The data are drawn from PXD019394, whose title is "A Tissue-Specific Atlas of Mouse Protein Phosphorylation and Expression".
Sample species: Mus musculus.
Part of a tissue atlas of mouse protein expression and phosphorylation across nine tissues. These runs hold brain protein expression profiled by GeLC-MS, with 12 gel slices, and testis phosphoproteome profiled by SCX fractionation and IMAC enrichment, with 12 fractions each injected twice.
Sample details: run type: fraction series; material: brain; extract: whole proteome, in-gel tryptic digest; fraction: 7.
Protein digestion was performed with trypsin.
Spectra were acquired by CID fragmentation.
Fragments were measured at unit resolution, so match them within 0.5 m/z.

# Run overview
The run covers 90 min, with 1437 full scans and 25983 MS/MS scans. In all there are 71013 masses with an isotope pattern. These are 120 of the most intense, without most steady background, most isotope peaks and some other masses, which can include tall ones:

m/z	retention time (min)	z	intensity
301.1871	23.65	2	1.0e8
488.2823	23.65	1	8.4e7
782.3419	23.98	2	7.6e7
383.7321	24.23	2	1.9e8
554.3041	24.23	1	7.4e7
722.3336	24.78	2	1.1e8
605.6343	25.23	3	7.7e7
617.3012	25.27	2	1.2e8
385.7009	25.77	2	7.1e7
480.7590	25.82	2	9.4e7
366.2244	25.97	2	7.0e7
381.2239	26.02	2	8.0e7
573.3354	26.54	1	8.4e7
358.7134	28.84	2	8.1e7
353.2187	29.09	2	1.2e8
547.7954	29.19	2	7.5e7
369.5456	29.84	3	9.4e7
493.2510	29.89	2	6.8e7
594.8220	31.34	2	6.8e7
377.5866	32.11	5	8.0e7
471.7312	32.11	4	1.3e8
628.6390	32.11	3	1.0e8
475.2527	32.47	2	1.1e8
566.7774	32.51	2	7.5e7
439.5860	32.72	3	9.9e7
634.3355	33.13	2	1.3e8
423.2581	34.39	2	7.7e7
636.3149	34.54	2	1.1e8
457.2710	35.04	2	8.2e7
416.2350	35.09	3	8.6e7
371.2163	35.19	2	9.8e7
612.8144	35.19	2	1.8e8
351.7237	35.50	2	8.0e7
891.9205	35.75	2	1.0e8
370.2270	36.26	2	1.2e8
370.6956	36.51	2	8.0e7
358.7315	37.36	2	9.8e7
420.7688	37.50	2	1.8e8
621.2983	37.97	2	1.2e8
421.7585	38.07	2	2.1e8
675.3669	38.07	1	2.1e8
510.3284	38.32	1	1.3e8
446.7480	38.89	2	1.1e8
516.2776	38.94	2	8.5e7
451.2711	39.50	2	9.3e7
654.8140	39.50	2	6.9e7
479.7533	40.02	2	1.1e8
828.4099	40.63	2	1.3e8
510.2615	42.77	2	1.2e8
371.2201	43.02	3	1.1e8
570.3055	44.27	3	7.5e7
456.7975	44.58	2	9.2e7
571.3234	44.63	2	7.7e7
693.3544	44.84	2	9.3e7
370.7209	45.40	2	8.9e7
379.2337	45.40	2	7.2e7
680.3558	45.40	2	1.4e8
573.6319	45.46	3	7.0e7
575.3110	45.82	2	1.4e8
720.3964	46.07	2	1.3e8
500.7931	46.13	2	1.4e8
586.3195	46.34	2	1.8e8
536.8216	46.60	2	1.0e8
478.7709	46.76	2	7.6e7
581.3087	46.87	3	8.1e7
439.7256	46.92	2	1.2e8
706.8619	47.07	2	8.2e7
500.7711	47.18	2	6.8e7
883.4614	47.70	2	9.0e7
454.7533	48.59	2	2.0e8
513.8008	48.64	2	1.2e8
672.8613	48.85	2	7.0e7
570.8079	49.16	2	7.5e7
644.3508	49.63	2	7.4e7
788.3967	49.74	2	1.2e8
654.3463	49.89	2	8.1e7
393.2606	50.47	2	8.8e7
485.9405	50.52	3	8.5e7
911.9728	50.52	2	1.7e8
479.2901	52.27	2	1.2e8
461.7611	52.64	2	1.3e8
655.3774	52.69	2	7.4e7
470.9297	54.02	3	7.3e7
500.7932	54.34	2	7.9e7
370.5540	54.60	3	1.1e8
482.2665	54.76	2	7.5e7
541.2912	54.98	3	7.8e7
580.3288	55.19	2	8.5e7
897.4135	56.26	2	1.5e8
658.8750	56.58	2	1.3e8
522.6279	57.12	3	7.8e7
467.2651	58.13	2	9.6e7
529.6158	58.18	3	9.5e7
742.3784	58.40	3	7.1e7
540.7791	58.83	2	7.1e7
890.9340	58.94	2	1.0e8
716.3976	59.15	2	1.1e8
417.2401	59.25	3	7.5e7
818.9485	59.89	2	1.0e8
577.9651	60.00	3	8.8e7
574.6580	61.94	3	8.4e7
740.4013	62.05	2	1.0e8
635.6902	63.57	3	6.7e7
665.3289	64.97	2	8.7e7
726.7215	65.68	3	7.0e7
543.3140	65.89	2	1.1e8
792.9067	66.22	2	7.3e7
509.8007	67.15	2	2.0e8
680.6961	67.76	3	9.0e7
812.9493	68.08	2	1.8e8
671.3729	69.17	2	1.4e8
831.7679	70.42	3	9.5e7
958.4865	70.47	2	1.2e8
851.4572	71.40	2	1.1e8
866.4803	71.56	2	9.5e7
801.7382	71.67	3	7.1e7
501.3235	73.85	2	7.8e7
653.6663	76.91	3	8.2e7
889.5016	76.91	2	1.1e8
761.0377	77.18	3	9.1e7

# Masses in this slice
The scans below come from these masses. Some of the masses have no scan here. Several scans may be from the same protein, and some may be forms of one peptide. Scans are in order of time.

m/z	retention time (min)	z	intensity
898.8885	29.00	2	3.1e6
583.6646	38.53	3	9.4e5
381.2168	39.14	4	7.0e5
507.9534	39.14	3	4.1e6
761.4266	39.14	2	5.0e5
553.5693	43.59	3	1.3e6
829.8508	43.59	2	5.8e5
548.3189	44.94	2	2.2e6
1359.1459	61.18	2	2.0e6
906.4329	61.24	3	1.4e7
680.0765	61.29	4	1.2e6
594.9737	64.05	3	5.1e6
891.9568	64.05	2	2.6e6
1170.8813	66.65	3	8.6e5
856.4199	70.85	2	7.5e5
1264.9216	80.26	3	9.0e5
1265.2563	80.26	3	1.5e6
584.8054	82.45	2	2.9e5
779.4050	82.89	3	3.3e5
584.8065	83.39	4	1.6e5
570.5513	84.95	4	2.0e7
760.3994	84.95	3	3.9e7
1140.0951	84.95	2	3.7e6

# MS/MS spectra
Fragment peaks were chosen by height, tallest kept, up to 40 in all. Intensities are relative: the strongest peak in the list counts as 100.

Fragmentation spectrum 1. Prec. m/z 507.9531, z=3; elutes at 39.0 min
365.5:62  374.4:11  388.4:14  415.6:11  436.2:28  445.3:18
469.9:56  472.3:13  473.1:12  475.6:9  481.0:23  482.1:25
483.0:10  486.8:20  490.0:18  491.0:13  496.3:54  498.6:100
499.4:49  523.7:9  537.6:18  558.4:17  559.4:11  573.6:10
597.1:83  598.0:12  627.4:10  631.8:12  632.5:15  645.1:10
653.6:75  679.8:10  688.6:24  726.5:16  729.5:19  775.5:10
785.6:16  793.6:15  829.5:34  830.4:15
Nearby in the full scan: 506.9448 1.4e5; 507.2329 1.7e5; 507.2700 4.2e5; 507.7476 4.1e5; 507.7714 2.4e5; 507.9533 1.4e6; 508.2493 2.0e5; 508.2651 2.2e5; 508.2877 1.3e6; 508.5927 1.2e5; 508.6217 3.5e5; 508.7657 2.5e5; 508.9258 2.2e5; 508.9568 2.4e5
Best match: DTLTKPHPC(cam)VLLK
Match probability: 0.99
Other candidates: none
From: Copine-6 (Cpne6, Q9Z140)
Fragment matches:
  365.5 y6^2
  469.9 y12^3
  472.3 y4
  597.1 y10^2
  631.8 b11^2
  632.5 y5
  653.6 y11^2
  688.6 b12^2
  729.5 y6
  793.6 b7

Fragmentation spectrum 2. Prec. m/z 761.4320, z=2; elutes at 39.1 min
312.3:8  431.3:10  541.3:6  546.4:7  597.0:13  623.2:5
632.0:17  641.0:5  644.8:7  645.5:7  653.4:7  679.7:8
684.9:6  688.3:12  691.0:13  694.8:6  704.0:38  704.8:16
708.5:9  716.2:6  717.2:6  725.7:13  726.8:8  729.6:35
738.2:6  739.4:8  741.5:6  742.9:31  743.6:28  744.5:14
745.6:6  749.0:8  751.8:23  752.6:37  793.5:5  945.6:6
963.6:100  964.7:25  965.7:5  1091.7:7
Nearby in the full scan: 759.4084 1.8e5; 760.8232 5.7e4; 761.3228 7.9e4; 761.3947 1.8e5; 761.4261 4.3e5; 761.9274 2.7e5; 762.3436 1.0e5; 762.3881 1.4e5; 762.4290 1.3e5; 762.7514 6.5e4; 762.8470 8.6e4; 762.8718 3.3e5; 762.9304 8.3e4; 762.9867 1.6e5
The same neutral mass as scan 1, at another charge and at about the same time. Shared peaks include scan 1's b7, b11^2, y6, y10^2 and y11^2.
Best match: DTLTKPHPC(cam)VLLK
Match probability: 0.90
Other candidates: none
From: Copine-6 (Cpne6, Q9Z140)
Fragment matches:
  312.3 b3-H2O
  431.3 b4
  541.3 b5-H2O
  546.4 y9^2
  597.0 y10^2
  632.0 b11^2
  653.4 y11^2
  704.0 y12^2
  729.6 y6
  752.6 p-H2O^2
  793.5 b7
  945.6 y8-H2O
  963.6 y8
  964.7 y8+i
  1091.7 y9

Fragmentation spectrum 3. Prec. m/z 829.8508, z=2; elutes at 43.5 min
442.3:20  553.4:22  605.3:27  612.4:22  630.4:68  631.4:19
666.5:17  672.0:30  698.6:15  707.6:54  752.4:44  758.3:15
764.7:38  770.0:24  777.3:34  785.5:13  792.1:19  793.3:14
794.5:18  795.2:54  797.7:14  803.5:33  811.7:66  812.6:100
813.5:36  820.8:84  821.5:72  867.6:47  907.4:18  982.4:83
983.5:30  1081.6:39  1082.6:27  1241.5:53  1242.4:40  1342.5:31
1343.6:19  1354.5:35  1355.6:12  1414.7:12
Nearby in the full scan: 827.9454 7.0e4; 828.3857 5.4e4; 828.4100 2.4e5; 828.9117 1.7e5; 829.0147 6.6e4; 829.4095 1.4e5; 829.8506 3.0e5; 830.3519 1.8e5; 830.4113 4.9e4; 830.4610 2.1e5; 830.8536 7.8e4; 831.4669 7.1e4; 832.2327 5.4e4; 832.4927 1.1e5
Best match: MNATC(cam)VDDFYHGTK
Match probability: 0.99
Other candidates: none
From: Dihydropyrimidinase-related protein 5 (Dpysl5, Q9EQF6)
Fragment matches:
  442.3 y4
  605.3 y5
  612.4 y10-H2O^2
  672.0 y11^2
  698.6 y12-H2O^2
  707.6 y12^2
  752.4 y6
  764.7 y13^2
  820.8 p-H2O^2
  867.6 y7
  907.4 b8
  982.4 y8
  983.5 y8+i
  1081.6 y9
  1082.6 y9+i
  1241.5 y10
  1242.4 y10+i
  1342.5 y11
  1343.6 y11+i
  1354.5 b11
  1355.6 b11+i

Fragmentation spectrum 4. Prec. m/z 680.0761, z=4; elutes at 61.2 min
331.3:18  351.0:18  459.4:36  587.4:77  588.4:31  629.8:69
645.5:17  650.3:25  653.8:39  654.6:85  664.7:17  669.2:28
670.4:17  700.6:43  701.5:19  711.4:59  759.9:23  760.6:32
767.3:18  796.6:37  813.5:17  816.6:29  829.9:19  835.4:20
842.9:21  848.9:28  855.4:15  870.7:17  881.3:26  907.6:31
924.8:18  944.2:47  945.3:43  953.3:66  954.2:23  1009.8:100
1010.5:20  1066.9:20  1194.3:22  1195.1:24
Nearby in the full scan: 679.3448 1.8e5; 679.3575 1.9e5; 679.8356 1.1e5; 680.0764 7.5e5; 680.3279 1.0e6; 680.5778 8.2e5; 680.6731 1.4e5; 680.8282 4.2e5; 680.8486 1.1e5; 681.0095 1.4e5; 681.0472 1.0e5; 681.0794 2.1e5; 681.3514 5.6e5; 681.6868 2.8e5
Best match: VVNDDC(cam)THEADVYIESGIIQQVGR
Match probability: 0.90
Other candidates: none
From: Dihydropyrimidinase-related protein 5 (Dpysl5, Q9EQF6)
Fragment matches:
  331.3 y3
  351.0 y6^2
  459.4 y4
  587.4 y5
  588.4 y5+i
  700.6 y6
  701.5 y6+i
  759.9 b13^2
  813.5 y7
  816.6 b14^2
  870.7 y8
  881.3 b15^2
  924.8 b16^2
  944.2 b17-H2O^2
  953.3 b17^2
  1009.8 b18^2
  1194.3 b21^2 or y21-H2O^2

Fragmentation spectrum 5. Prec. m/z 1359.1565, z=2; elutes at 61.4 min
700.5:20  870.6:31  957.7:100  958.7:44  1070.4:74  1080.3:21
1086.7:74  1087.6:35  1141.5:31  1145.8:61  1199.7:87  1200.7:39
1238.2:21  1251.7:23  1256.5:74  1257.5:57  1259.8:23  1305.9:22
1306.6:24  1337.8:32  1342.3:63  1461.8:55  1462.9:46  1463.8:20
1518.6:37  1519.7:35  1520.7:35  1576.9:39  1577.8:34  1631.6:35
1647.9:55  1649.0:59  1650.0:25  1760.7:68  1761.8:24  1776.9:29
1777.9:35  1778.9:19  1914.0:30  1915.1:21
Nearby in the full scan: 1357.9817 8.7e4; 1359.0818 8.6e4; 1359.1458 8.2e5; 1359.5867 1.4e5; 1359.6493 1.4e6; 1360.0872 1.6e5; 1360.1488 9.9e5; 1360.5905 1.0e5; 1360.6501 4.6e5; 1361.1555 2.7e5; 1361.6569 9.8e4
Best match: VVNDDC(cam)THEADVYIESGIIQQVGR
Match probability: 0.90
Other candidates: none
From: Dihydropyrimidinase-related protein 5 (Dpysl5, Q9EQF6)
Fragment matches:
  700.5 y6
  870.6 y8
  957.7 y9 or y17^2
  1070.4 b9
  1086.7 y10
  1087.6 y10+i
  1141.5 b10
  1145.8 y20^2
  1199.7 y11
  1200.7 y11+i
  1256.5 b11
  1257.5 b11+i
  1461.8 y13
  1462.9 y13+i
  1518.6 b13
  1519.7 b13+i
  1576.9 y14
  1577.8 y14+i
  1631.6 b14
  1647.9 y15
  1649.0 y15+i
  1760.7 b15
  1761.8 b15+i
  1776.9 y16
  1777.9 y16+i
  1914.0 y17
  1915.1 y17+i

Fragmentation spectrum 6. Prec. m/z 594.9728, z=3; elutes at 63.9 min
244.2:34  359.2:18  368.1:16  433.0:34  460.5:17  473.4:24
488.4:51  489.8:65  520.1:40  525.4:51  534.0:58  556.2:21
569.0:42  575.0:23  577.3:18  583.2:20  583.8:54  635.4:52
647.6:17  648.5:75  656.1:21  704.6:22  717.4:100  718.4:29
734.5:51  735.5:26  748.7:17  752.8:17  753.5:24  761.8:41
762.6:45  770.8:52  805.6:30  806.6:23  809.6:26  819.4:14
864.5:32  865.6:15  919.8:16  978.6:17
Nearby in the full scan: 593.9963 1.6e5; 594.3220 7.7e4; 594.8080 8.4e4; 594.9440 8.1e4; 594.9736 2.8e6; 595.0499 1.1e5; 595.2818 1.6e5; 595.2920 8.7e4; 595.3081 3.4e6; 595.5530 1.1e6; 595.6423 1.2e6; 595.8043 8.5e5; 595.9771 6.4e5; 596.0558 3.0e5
Best match: KFLVFVANFDENDPK
Match probability: 0.99
Other candidates: none
From: Rab GDP dissociation inhibitor alpha (Gdi1, P50396)
Fragment matches:
  244.2 y2
  359.2 y3
  433.0 y7^2
  460.5 b8^2
  473.4 y4
  488.4 b4
  489.8 y8^2
  525.4 y9^2
  534.0 b9^2
  575.0 y10^2
  635.4 b5
  648.5 y11^2
  656.1 b11^2
  717.4 y6
  718.4 y6+i
  734.5 b6
  735.5 b6+i
  770.8 b13^2
  805.6 b7
  864.5 y7
  865.6 y7+i
  978.6 y8

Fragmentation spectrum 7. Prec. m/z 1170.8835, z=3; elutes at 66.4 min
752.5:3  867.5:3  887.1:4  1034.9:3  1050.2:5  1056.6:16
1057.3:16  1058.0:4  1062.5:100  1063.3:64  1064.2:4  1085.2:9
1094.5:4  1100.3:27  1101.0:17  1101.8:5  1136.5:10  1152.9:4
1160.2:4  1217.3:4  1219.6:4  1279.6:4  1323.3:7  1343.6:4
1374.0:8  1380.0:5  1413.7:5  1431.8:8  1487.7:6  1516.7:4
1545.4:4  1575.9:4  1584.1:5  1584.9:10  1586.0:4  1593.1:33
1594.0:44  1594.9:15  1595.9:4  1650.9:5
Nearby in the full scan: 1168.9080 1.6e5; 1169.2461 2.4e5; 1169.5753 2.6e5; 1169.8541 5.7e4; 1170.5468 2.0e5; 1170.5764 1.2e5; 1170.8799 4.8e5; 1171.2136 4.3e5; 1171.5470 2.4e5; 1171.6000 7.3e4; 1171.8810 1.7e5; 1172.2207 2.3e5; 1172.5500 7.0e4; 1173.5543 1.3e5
Best match: LVIPGGIDTSTHFHQTFMN(deam)ATC(cam)VDDFYHGTK
Match probability: 0.55
Other candidates: LVIPGGIDTSTHFHQ(deam)TFMNATC(cam)VDDFYHGTK, probability 0.25; LVIPGGIDTSTHFHQTFMNATC(cam)VDDFYHGTK via the M+1 peak, probability 0.05; something else, probability 0.15
From: Dihydropyrimidinase-related protein 5 (Dpysl5, Q9EQF6)
Fragment matches under the best match:
  752.5 y6
  867.5 y7
  1056.6 y28-H2O^3
  1062.5 y28^3
  1085.2 b20^2
  1100.3 y29^3
  1279.6 y21^2
  1374.0 y23^2
  1413.7 y12
  1487.7 y25^2
  1593.1 y28^2

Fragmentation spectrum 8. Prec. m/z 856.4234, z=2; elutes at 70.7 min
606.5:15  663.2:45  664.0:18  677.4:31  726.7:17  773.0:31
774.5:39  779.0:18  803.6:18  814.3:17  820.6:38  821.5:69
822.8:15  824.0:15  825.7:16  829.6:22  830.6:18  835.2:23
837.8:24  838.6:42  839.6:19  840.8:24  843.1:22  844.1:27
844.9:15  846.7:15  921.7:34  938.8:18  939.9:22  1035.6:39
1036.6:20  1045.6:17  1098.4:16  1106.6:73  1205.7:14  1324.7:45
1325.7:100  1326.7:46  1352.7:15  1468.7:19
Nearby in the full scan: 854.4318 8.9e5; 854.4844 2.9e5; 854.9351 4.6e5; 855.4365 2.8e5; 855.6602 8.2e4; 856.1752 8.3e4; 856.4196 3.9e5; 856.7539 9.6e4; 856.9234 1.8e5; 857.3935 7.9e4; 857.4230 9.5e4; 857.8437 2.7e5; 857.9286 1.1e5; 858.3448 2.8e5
Best match: FLVFVANFDEND(cam)PK
Match probability: 0.30
Other candidates: FLVFVANFDE(cam)NDPK, probability 0.25; FLVFVANFD(cam)ENDPK, probability 0.20; something else, probability 0.25
From: Rab GDP dissociation inhibitor alpha (Gdi1, P50396), if the peptide is right
Fragment matches under the best match:
  606.5 b5
  726.7 y12^2
  774.5 y6
  921.7 y7
  938.8 b8
  1035.6 y8
  1106.6 y9
  1205.7 y10
  1352.7 y11
  1468.7 b12

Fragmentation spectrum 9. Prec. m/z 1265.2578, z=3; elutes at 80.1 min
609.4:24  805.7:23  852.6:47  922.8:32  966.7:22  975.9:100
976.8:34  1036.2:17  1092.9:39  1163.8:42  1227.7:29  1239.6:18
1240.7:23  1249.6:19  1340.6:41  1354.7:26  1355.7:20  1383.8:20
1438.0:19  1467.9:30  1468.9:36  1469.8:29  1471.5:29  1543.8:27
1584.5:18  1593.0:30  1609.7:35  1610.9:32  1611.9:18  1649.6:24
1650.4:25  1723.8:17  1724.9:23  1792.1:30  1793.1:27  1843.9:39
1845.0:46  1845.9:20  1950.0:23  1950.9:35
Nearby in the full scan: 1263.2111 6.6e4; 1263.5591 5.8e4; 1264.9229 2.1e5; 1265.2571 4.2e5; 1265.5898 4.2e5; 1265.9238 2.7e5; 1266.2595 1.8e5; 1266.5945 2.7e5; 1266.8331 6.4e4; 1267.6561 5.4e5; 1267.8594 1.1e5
Best match: IPPNFEVSHDFAINFDPEN(deam)PEC(cam)EEISGVIASYR
Match probability: 0.35
Other candidates: IPPN(deam)FEVSHDFAINFDPENPEC(cam)EEISGVIASYR, probability 0.15; IPPNFEVSHDFAIN(deam)FDPENPEC(cam)EEISGVIASYR, probability 0.15; IPPNFEVSHDFAINFDPENPEC(cam)EEISGVIASYR via the M+1 peak, probability 0.10; something else, probability 0.25
From: Copine-6 (Cpne6, Q9Z140), if the peptide is right
Fragment matches under the best match:
  609.4 y5
  805.7 y14^2
  852.6 y8
  922.8 b16^2
  975.9 y17^2
  1092.9 b19^2
  1163.8 y20^2
  1227.7 y32^3
  1354.7 b12
  1355.7 b12+i
  1383.8 y12
  1467.9 b13
  1471.5 b25^2
  1543.8 b27^2
  1584.5 b28-H2O^2
  1609.7 y14
  1610.9 y14+i
  1724.9 y15
  1792.1 y31^2
  1843.9 b16
  1845.0 b16+i
  1950.9 y17

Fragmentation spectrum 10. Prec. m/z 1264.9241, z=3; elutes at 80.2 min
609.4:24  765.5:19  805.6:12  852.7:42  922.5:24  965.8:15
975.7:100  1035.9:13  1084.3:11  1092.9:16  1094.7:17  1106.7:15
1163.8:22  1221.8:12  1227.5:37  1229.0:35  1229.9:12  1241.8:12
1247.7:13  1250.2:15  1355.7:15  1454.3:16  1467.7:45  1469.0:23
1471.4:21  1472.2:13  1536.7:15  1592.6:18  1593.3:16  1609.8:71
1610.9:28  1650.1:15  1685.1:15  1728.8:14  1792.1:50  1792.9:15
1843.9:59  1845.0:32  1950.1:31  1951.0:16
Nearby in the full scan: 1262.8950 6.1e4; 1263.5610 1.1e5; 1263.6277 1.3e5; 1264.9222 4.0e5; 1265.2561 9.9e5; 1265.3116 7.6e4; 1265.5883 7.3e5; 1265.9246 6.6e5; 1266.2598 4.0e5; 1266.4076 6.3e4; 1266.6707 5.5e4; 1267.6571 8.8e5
Best match: IPPNFEVSHDFAINFDPENPEC(cam)EEISGVIASYR
Match probability: 0.90
Other candidates: none
From: Copine-6 (Cpne6, Q9Z140)
Fragment matches:
  609.4 y5
  765.5 y7
  805.6 y14^2
  852.7 y8
  922.5 b16^2
  965.8 y9
  975.7 y17^2
  1035.9 b18^2
  1092.9 b19^2
  1094.7 y10
  1106.7 y19^2
  1163.8 y20^2
  1227.5 y32^3
  1467.7 b13
  1471.4 b25^2
  1592.6 b28^2
  1609.8 y14
  1610.9 y14+i
  1685.1 b30^2
  1728.8 b31^2 or b15
  1792.1 y31^2
  1843.9 b16
  1845.0 b16+i
  1950.1 y17
  1951.0 y17+i

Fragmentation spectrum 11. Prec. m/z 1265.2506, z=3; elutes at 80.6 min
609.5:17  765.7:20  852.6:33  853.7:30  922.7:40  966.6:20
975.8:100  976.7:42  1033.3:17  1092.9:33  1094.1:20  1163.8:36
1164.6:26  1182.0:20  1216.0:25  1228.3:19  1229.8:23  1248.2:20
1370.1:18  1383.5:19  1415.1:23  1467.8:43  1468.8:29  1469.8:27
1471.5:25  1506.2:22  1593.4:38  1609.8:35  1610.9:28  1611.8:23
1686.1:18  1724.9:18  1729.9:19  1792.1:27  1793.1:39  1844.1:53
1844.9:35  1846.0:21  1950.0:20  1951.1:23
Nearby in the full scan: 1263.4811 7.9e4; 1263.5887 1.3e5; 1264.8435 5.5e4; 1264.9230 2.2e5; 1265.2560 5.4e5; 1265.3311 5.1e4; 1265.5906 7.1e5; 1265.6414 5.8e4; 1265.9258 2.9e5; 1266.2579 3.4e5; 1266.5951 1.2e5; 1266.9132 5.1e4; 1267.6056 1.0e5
Against scan 10, this peptide measures about 0.98 Da heavier. The peaks in common include that scan's b25^2, y5, y7, y8, y14, y17, y17^2 and y20^2.
Best match: IPPN(deam)FEVSHDFAINFDPENPEC(cam)EEISGVIASYR
Match probability: 0.60
Other candidates: IPPNFEVSHDFAINFDPEN(deam)PEC(cam)EEISGVIASYR, probability 0.15; IPPNFEVSHDFAIN(deam)FDPENPEC(cam)EEISGVIASYR, probability 0.10; something else, probability 0.15
From: Copine-6 (Cpne6, Q9Z140), if the peptide is right
Fragment matches under the best match:
  609.5 y5
  765.7 y7
  852.6 y8
  922.7 b16^2
  966.6 y17-H2O^2
  975.8 y17^2
  1033.3 y18^2
  1092.9 b19^2
  1163.8 y20^2
  1383.5 y12
  1415.1 b24^2
  1471.5 b25^2
  1506.2 b26-H2O^2
  1593.4 b28^2
  1609.8 y14
  1610.9 y14+i
  1686.1 y29^2
  1729.9 b15
  1950.0 y17
  1951.1 y17+i

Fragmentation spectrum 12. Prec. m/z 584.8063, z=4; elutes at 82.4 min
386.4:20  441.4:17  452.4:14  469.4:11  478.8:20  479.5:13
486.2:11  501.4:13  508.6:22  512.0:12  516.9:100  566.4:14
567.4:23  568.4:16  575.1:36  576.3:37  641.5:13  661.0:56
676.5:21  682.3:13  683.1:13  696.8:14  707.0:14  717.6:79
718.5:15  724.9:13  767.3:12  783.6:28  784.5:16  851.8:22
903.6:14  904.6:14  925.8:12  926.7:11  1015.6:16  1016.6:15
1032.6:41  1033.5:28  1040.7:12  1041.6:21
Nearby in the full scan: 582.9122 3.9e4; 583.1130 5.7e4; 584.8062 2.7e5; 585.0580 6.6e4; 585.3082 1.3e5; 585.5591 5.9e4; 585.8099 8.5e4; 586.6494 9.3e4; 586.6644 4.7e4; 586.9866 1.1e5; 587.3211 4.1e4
Best match: KFDLGQDVIDFTGH(cam)ALALYR
Match probability: 0.20
Other candidates: KFDLGQDVID(cam)FTGHALALYR, probability 0.15; something else, probability 0.65
From: Rab GDP dissociation inhibitor alpha (Gdi1, P50396), if the peptide is right
Fragment matches under the best match:
  452.4 b8^2
  479.5 y8^2
  486.2 b4-H2O
  566.4 b10^2
  661.0 y11^2
  717.6 y12^2
  767.3 y13^2
  851.8 b15^2
  903.6 b8
  1040.7 y9-H2O
  1041.6 y9-NH3

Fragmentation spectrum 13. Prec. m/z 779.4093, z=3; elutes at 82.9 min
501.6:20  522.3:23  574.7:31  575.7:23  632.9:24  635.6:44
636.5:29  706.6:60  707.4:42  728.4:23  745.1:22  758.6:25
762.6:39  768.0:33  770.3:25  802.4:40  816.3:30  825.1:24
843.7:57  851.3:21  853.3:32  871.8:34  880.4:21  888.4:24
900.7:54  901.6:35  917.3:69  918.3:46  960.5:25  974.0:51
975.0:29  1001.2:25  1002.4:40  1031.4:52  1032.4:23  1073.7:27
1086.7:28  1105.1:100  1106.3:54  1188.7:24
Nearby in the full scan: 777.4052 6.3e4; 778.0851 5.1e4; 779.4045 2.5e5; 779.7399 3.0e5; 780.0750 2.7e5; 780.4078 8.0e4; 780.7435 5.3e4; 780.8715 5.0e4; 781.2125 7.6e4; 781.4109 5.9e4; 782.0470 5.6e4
Best match: KFDLGQD(cam)VIDFTGHALALYR
Match probability: 0.40
Other candidates: KFD(cam)LGQDVIDFTGHALALYR, probability 0.20; K(cam)FDLGQDVIDFTGHALALYR, probability 0.05; something else, probability 0.35
From: Rab GDP dissociation inhibitor alpha (Gdi1, P50396), if the peptide is right
Fragment matches under the best match:
  501.6 y9^2
  522.3 y4
  574.7 y10^2
  635.6 y5
  706.6 y6
  816.3 b14^2
  843.7 y7
  888.4 y15^2
  900.7 y8
  901.6 y8+i
  917.3 y16^2
  1031.4 y18^2
  1073.7 b9
  1188.7 b10

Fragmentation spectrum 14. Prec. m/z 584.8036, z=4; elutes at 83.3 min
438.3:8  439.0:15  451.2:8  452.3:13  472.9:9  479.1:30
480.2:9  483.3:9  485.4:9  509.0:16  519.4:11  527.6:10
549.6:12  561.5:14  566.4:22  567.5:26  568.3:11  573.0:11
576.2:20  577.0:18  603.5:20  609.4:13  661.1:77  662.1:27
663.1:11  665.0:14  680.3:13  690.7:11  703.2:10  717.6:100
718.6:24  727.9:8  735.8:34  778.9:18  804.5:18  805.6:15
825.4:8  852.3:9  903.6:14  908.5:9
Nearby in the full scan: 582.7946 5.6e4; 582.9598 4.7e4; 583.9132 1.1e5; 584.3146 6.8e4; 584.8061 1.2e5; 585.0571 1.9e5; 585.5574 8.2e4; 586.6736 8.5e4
Best match: KFDLGQDVIDFTGH(cam)ALALYR
Match probability: 0.65
Other candidates: something else, probability 0.35
From: Rab GDP dissociation inhibitor alpha (Gdi1, P50396), if the peptide is right
Fragment matches:
  451.2 y3 or y7^2
  452.3 b8^2
  509.0 b9^2
  561.5 b5
  566.4 b10^2
  603.5 y10^2
  661.1 y11^2
  690.7 b12^2
  717.6 y12^2
  804.5 b7
  903.6 b8

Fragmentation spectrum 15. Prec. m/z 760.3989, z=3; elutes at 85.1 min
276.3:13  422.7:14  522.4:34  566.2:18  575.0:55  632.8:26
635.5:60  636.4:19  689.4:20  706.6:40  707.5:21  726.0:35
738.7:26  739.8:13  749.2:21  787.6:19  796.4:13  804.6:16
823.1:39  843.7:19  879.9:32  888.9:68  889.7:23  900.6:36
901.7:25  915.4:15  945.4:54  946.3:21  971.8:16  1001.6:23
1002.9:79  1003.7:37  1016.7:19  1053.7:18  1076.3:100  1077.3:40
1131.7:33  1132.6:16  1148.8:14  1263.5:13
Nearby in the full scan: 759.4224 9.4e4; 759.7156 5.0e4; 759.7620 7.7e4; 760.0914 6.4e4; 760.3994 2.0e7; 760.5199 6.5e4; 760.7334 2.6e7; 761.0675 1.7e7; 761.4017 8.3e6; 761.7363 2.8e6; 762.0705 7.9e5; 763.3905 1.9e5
Best match: KFDLGQDVIDFTGHALALYR
Match probability: 0.99
Other candidates: none
From: Rab GDP dissociation inhibitor alpha (Gdi1, P50396)
Fragment matches:
  276.3 b2
  522.4 y4
  566.2 b10^2 or y10-H2O^2
  575.0 y10^2
  632.8 y11^2
  635.5 y5
  636.4 y5+i
  689.4 b6 or y12^2
  706.6 y6
  707.5 y6+i
  738.7 y13^2
  787.6 b14^2
  796.4 y14^2
  804.6 b7
  823.1 b15^2
  843.7 y7
  879.9 b16^2
  888.9 y16^2
  900.6 y8
  901.7 y8+i
  915.4 b17^2
  945.4 y17^2
  971.8 b18^2
  1001.6 y9
  1002.9 y18^2
  1016.7 b9
  1076.3 y19^2
  1131.7 b10
  1132.6 b10+i
  1148.8 y10

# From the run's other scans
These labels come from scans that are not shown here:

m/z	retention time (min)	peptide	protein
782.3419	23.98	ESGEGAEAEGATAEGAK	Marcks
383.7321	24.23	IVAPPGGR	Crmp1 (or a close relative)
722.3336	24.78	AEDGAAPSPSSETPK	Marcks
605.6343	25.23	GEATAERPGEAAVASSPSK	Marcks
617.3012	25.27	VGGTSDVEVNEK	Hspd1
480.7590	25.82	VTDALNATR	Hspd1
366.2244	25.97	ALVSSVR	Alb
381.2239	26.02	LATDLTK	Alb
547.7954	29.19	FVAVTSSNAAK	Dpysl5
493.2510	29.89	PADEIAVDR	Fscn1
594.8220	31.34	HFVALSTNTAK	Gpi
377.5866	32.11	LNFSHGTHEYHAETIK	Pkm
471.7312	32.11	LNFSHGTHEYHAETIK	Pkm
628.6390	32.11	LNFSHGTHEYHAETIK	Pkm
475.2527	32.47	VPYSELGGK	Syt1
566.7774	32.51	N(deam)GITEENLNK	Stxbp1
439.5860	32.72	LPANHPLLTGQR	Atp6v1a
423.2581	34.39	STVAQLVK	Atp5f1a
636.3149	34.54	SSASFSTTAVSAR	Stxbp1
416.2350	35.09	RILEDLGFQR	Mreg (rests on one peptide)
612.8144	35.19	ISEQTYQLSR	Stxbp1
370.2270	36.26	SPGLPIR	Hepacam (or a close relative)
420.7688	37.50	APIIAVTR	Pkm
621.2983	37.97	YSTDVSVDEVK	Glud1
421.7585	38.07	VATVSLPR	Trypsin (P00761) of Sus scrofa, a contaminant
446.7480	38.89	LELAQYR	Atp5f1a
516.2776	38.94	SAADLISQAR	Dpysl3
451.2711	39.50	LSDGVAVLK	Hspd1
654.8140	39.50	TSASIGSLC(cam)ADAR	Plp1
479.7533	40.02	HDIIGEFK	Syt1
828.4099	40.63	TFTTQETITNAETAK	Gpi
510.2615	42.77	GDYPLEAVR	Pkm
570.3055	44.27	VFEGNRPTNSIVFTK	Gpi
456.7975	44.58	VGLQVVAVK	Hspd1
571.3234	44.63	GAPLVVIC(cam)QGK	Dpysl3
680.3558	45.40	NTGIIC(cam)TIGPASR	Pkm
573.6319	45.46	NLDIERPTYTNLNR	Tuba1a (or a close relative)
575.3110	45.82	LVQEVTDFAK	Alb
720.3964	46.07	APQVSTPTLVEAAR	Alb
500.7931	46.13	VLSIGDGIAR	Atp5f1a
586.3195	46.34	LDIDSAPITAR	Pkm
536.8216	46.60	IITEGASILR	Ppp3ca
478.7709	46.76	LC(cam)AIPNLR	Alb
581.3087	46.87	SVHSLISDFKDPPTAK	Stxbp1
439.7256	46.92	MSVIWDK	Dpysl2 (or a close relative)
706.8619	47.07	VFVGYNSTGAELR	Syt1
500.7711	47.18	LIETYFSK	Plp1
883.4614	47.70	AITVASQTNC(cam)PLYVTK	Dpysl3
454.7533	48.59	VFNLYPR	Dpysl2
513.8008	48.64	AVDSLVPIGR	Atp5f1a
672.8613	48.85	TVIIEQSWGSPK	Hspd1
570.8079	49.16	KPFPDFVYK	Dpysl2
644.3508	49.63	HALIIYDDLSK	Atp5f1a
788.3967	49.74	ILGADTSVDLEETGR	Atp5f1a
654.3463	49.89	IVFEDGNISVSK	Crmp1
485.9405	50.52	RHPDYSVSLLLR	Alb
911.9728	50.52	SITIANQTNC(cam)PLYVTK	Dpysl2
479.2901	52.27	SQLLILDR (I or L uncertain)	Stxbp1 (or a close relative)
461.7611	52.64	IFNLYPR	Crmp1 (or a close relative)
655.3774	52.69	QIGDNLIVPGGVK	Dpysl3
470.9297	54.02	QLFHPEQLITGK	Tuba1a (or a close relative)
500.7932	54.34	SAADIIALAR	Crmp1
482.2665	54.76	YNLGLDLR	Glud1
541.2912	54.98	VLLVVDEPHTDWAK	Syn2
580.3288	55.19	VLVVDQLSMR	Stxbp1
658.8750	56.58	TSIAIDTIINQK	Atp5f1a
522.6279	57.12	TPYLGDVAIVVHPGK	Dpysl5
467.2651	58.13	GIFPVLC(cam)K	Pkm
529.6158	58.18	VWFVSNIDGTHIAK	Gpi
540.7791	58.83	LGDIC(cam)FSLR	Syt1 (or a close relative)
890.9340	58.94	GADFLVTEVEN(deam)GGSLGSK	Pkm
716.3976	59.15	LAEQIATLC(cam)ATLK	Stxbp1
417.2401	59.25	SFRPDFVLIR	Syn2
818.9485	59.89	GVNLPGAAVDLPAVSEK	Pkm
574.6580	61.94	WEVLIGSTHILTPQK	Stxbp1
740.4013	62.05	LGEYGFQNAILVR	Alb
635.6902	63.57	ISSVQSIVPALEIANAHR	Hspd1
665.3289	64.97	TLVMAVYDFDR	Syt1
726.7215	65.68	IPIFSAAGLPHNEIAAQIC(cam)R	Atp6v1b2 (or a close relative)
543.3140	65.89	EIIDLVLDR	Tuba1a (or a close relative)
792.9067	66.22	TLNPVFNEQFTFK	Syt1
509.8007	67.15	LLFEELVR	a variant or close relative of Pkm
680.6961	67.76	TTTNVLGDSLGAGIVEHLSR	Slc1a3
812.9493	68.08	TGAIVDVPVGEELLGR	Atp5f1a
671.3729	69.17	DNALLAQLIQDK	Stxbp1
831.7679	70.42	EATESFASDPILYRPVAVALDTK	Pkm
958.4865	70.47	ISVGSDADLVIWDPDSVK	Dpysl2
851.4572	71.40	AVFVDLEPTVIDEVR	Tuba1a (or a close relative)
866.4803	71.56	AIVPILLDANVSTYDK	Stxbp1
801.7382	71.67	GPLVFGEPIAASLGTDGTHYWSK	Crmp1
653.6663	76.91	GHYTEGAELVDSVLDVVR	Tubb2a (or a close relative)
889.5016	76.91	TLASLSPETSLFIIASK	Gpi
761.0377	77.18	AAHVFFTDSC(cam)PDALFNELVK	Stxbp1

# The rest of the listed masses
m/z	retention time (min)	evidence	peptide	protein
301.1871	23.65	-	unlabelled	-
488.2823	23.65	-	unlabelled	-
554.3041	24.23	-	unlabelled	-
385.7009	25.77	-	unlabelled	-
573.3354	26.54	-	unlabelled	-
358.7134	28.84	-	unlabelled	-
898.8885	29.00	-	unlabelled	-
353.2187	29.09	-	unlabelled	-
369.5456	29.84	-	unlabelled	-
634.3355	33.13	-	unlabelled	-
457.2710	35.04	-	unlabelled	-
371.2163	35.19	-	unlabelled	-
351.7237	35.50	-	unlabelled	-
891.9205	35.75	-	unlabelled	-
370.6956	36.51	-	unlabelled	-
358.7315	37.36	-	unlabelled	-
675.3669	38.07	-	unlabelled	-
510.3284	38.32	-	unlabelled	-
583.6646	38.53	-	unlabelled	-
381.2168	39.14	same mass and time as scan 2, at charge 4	DTLTKPHPC(cam)VLLK	Cpne6
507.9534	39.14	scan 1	DTLTKPHPC(cam)VLLK	Cpne6
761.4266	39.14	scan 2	DTLTKPHPC(cam)VLLK	Cpne6
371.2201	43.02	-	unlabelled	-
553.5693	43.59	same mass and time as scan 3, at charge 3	MNATC(cam)VDDFYHGTK	Dpysl5
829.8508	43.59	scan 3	MNATC(cam)VDDFYHGTK	Dpysl5
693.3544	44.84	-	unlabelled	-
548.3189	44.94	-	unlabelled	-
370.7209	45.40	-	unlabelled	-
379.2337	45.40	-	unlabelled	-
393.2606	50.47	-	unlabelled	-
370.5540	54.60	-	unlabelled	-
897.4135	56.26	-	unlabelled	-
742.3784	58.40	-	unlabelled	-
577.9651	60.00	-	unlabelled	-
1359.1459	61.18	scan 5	VVNDDC(cam)THEADVYIESGIIQQVGR	Dpysl5
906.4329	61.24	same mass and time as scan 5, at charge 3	VVNDDC(cam)THEADVYIESGIIQQVGR	Dpysl5
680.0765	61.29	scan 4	VVNDDC(cam)THEADVYIESGIIQQVGR	Dpysl5
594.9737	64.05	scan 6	KFLVFVANFDENDPK	Gdi1
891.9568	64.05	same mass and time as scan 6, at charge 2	KFLVFVANFDENDPK	Gdi1
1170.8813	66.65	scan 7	LVIPGGIDTSTHFHQTFMN(deam)ATC(cam)VDDFYHGTK (modification uncertain)	Dpysl5
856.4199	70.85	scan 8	FLVFVANFDEND(cam)PK (only a guess)	Gdi1, if the peptide is right
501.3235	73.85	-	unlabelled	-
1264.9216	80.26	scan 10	IPPNFEVSHDFAINFDPENPEC(cam)EEISGVIASYR	Cpne6
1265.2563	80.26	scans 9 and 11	IPPN(deam)FEVSHDFAINFDPENPEC(cam)EEISGVIASYR (uncertain)	Cpne6, if the peptide is right
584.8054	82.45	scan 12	KFDLGQDVIDFTGH(cam)ALALYR (only a guess)	Gdi1, if the peptide is right
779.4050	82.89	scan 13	KFDLGQD(cam)VIDFTGHALALYR (only a guess)	Gdi1, if the peptide is right
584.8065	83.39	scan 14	KFDLGQDVIDFTGH(cam)ALALYR (uncertain)	Gdi1, if the peptide is right
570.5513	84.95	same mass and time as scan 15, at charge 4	KFDLGQDVIDFTGHALALYR	Gdi1
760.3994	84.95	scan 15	KFDLGQDVIDFTGHALALYR	Gdi1
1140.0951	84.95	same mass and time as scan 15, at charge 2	KFDLGQDVIDFTGHALALYR	Gdi1

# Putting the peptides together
- Scans 1, 2 and 10: 2 peptides of Copine-6 (Cpne6, Q9Z140). These scans cover residues 35-47 and 366-398 of its 557 residues. Scans 9 and 11 may belong here too.
- Scans 3, 4, 5 and 7: 3 peptides of Dihydropyrimidinase-related protein 5 (Dpysl5, Q9EQF6). These scans cover residues 17-40 and 57-87 of its 564 residues.
- Scans 6 and 15: 2 peptides of Rab GDP dissociation inhibitor alpha (Gdi1, P50396). These scans cover residues 142-156 and 174-193 of its 447 residues. Scans 8, 12, 13 and 14 may belong here too.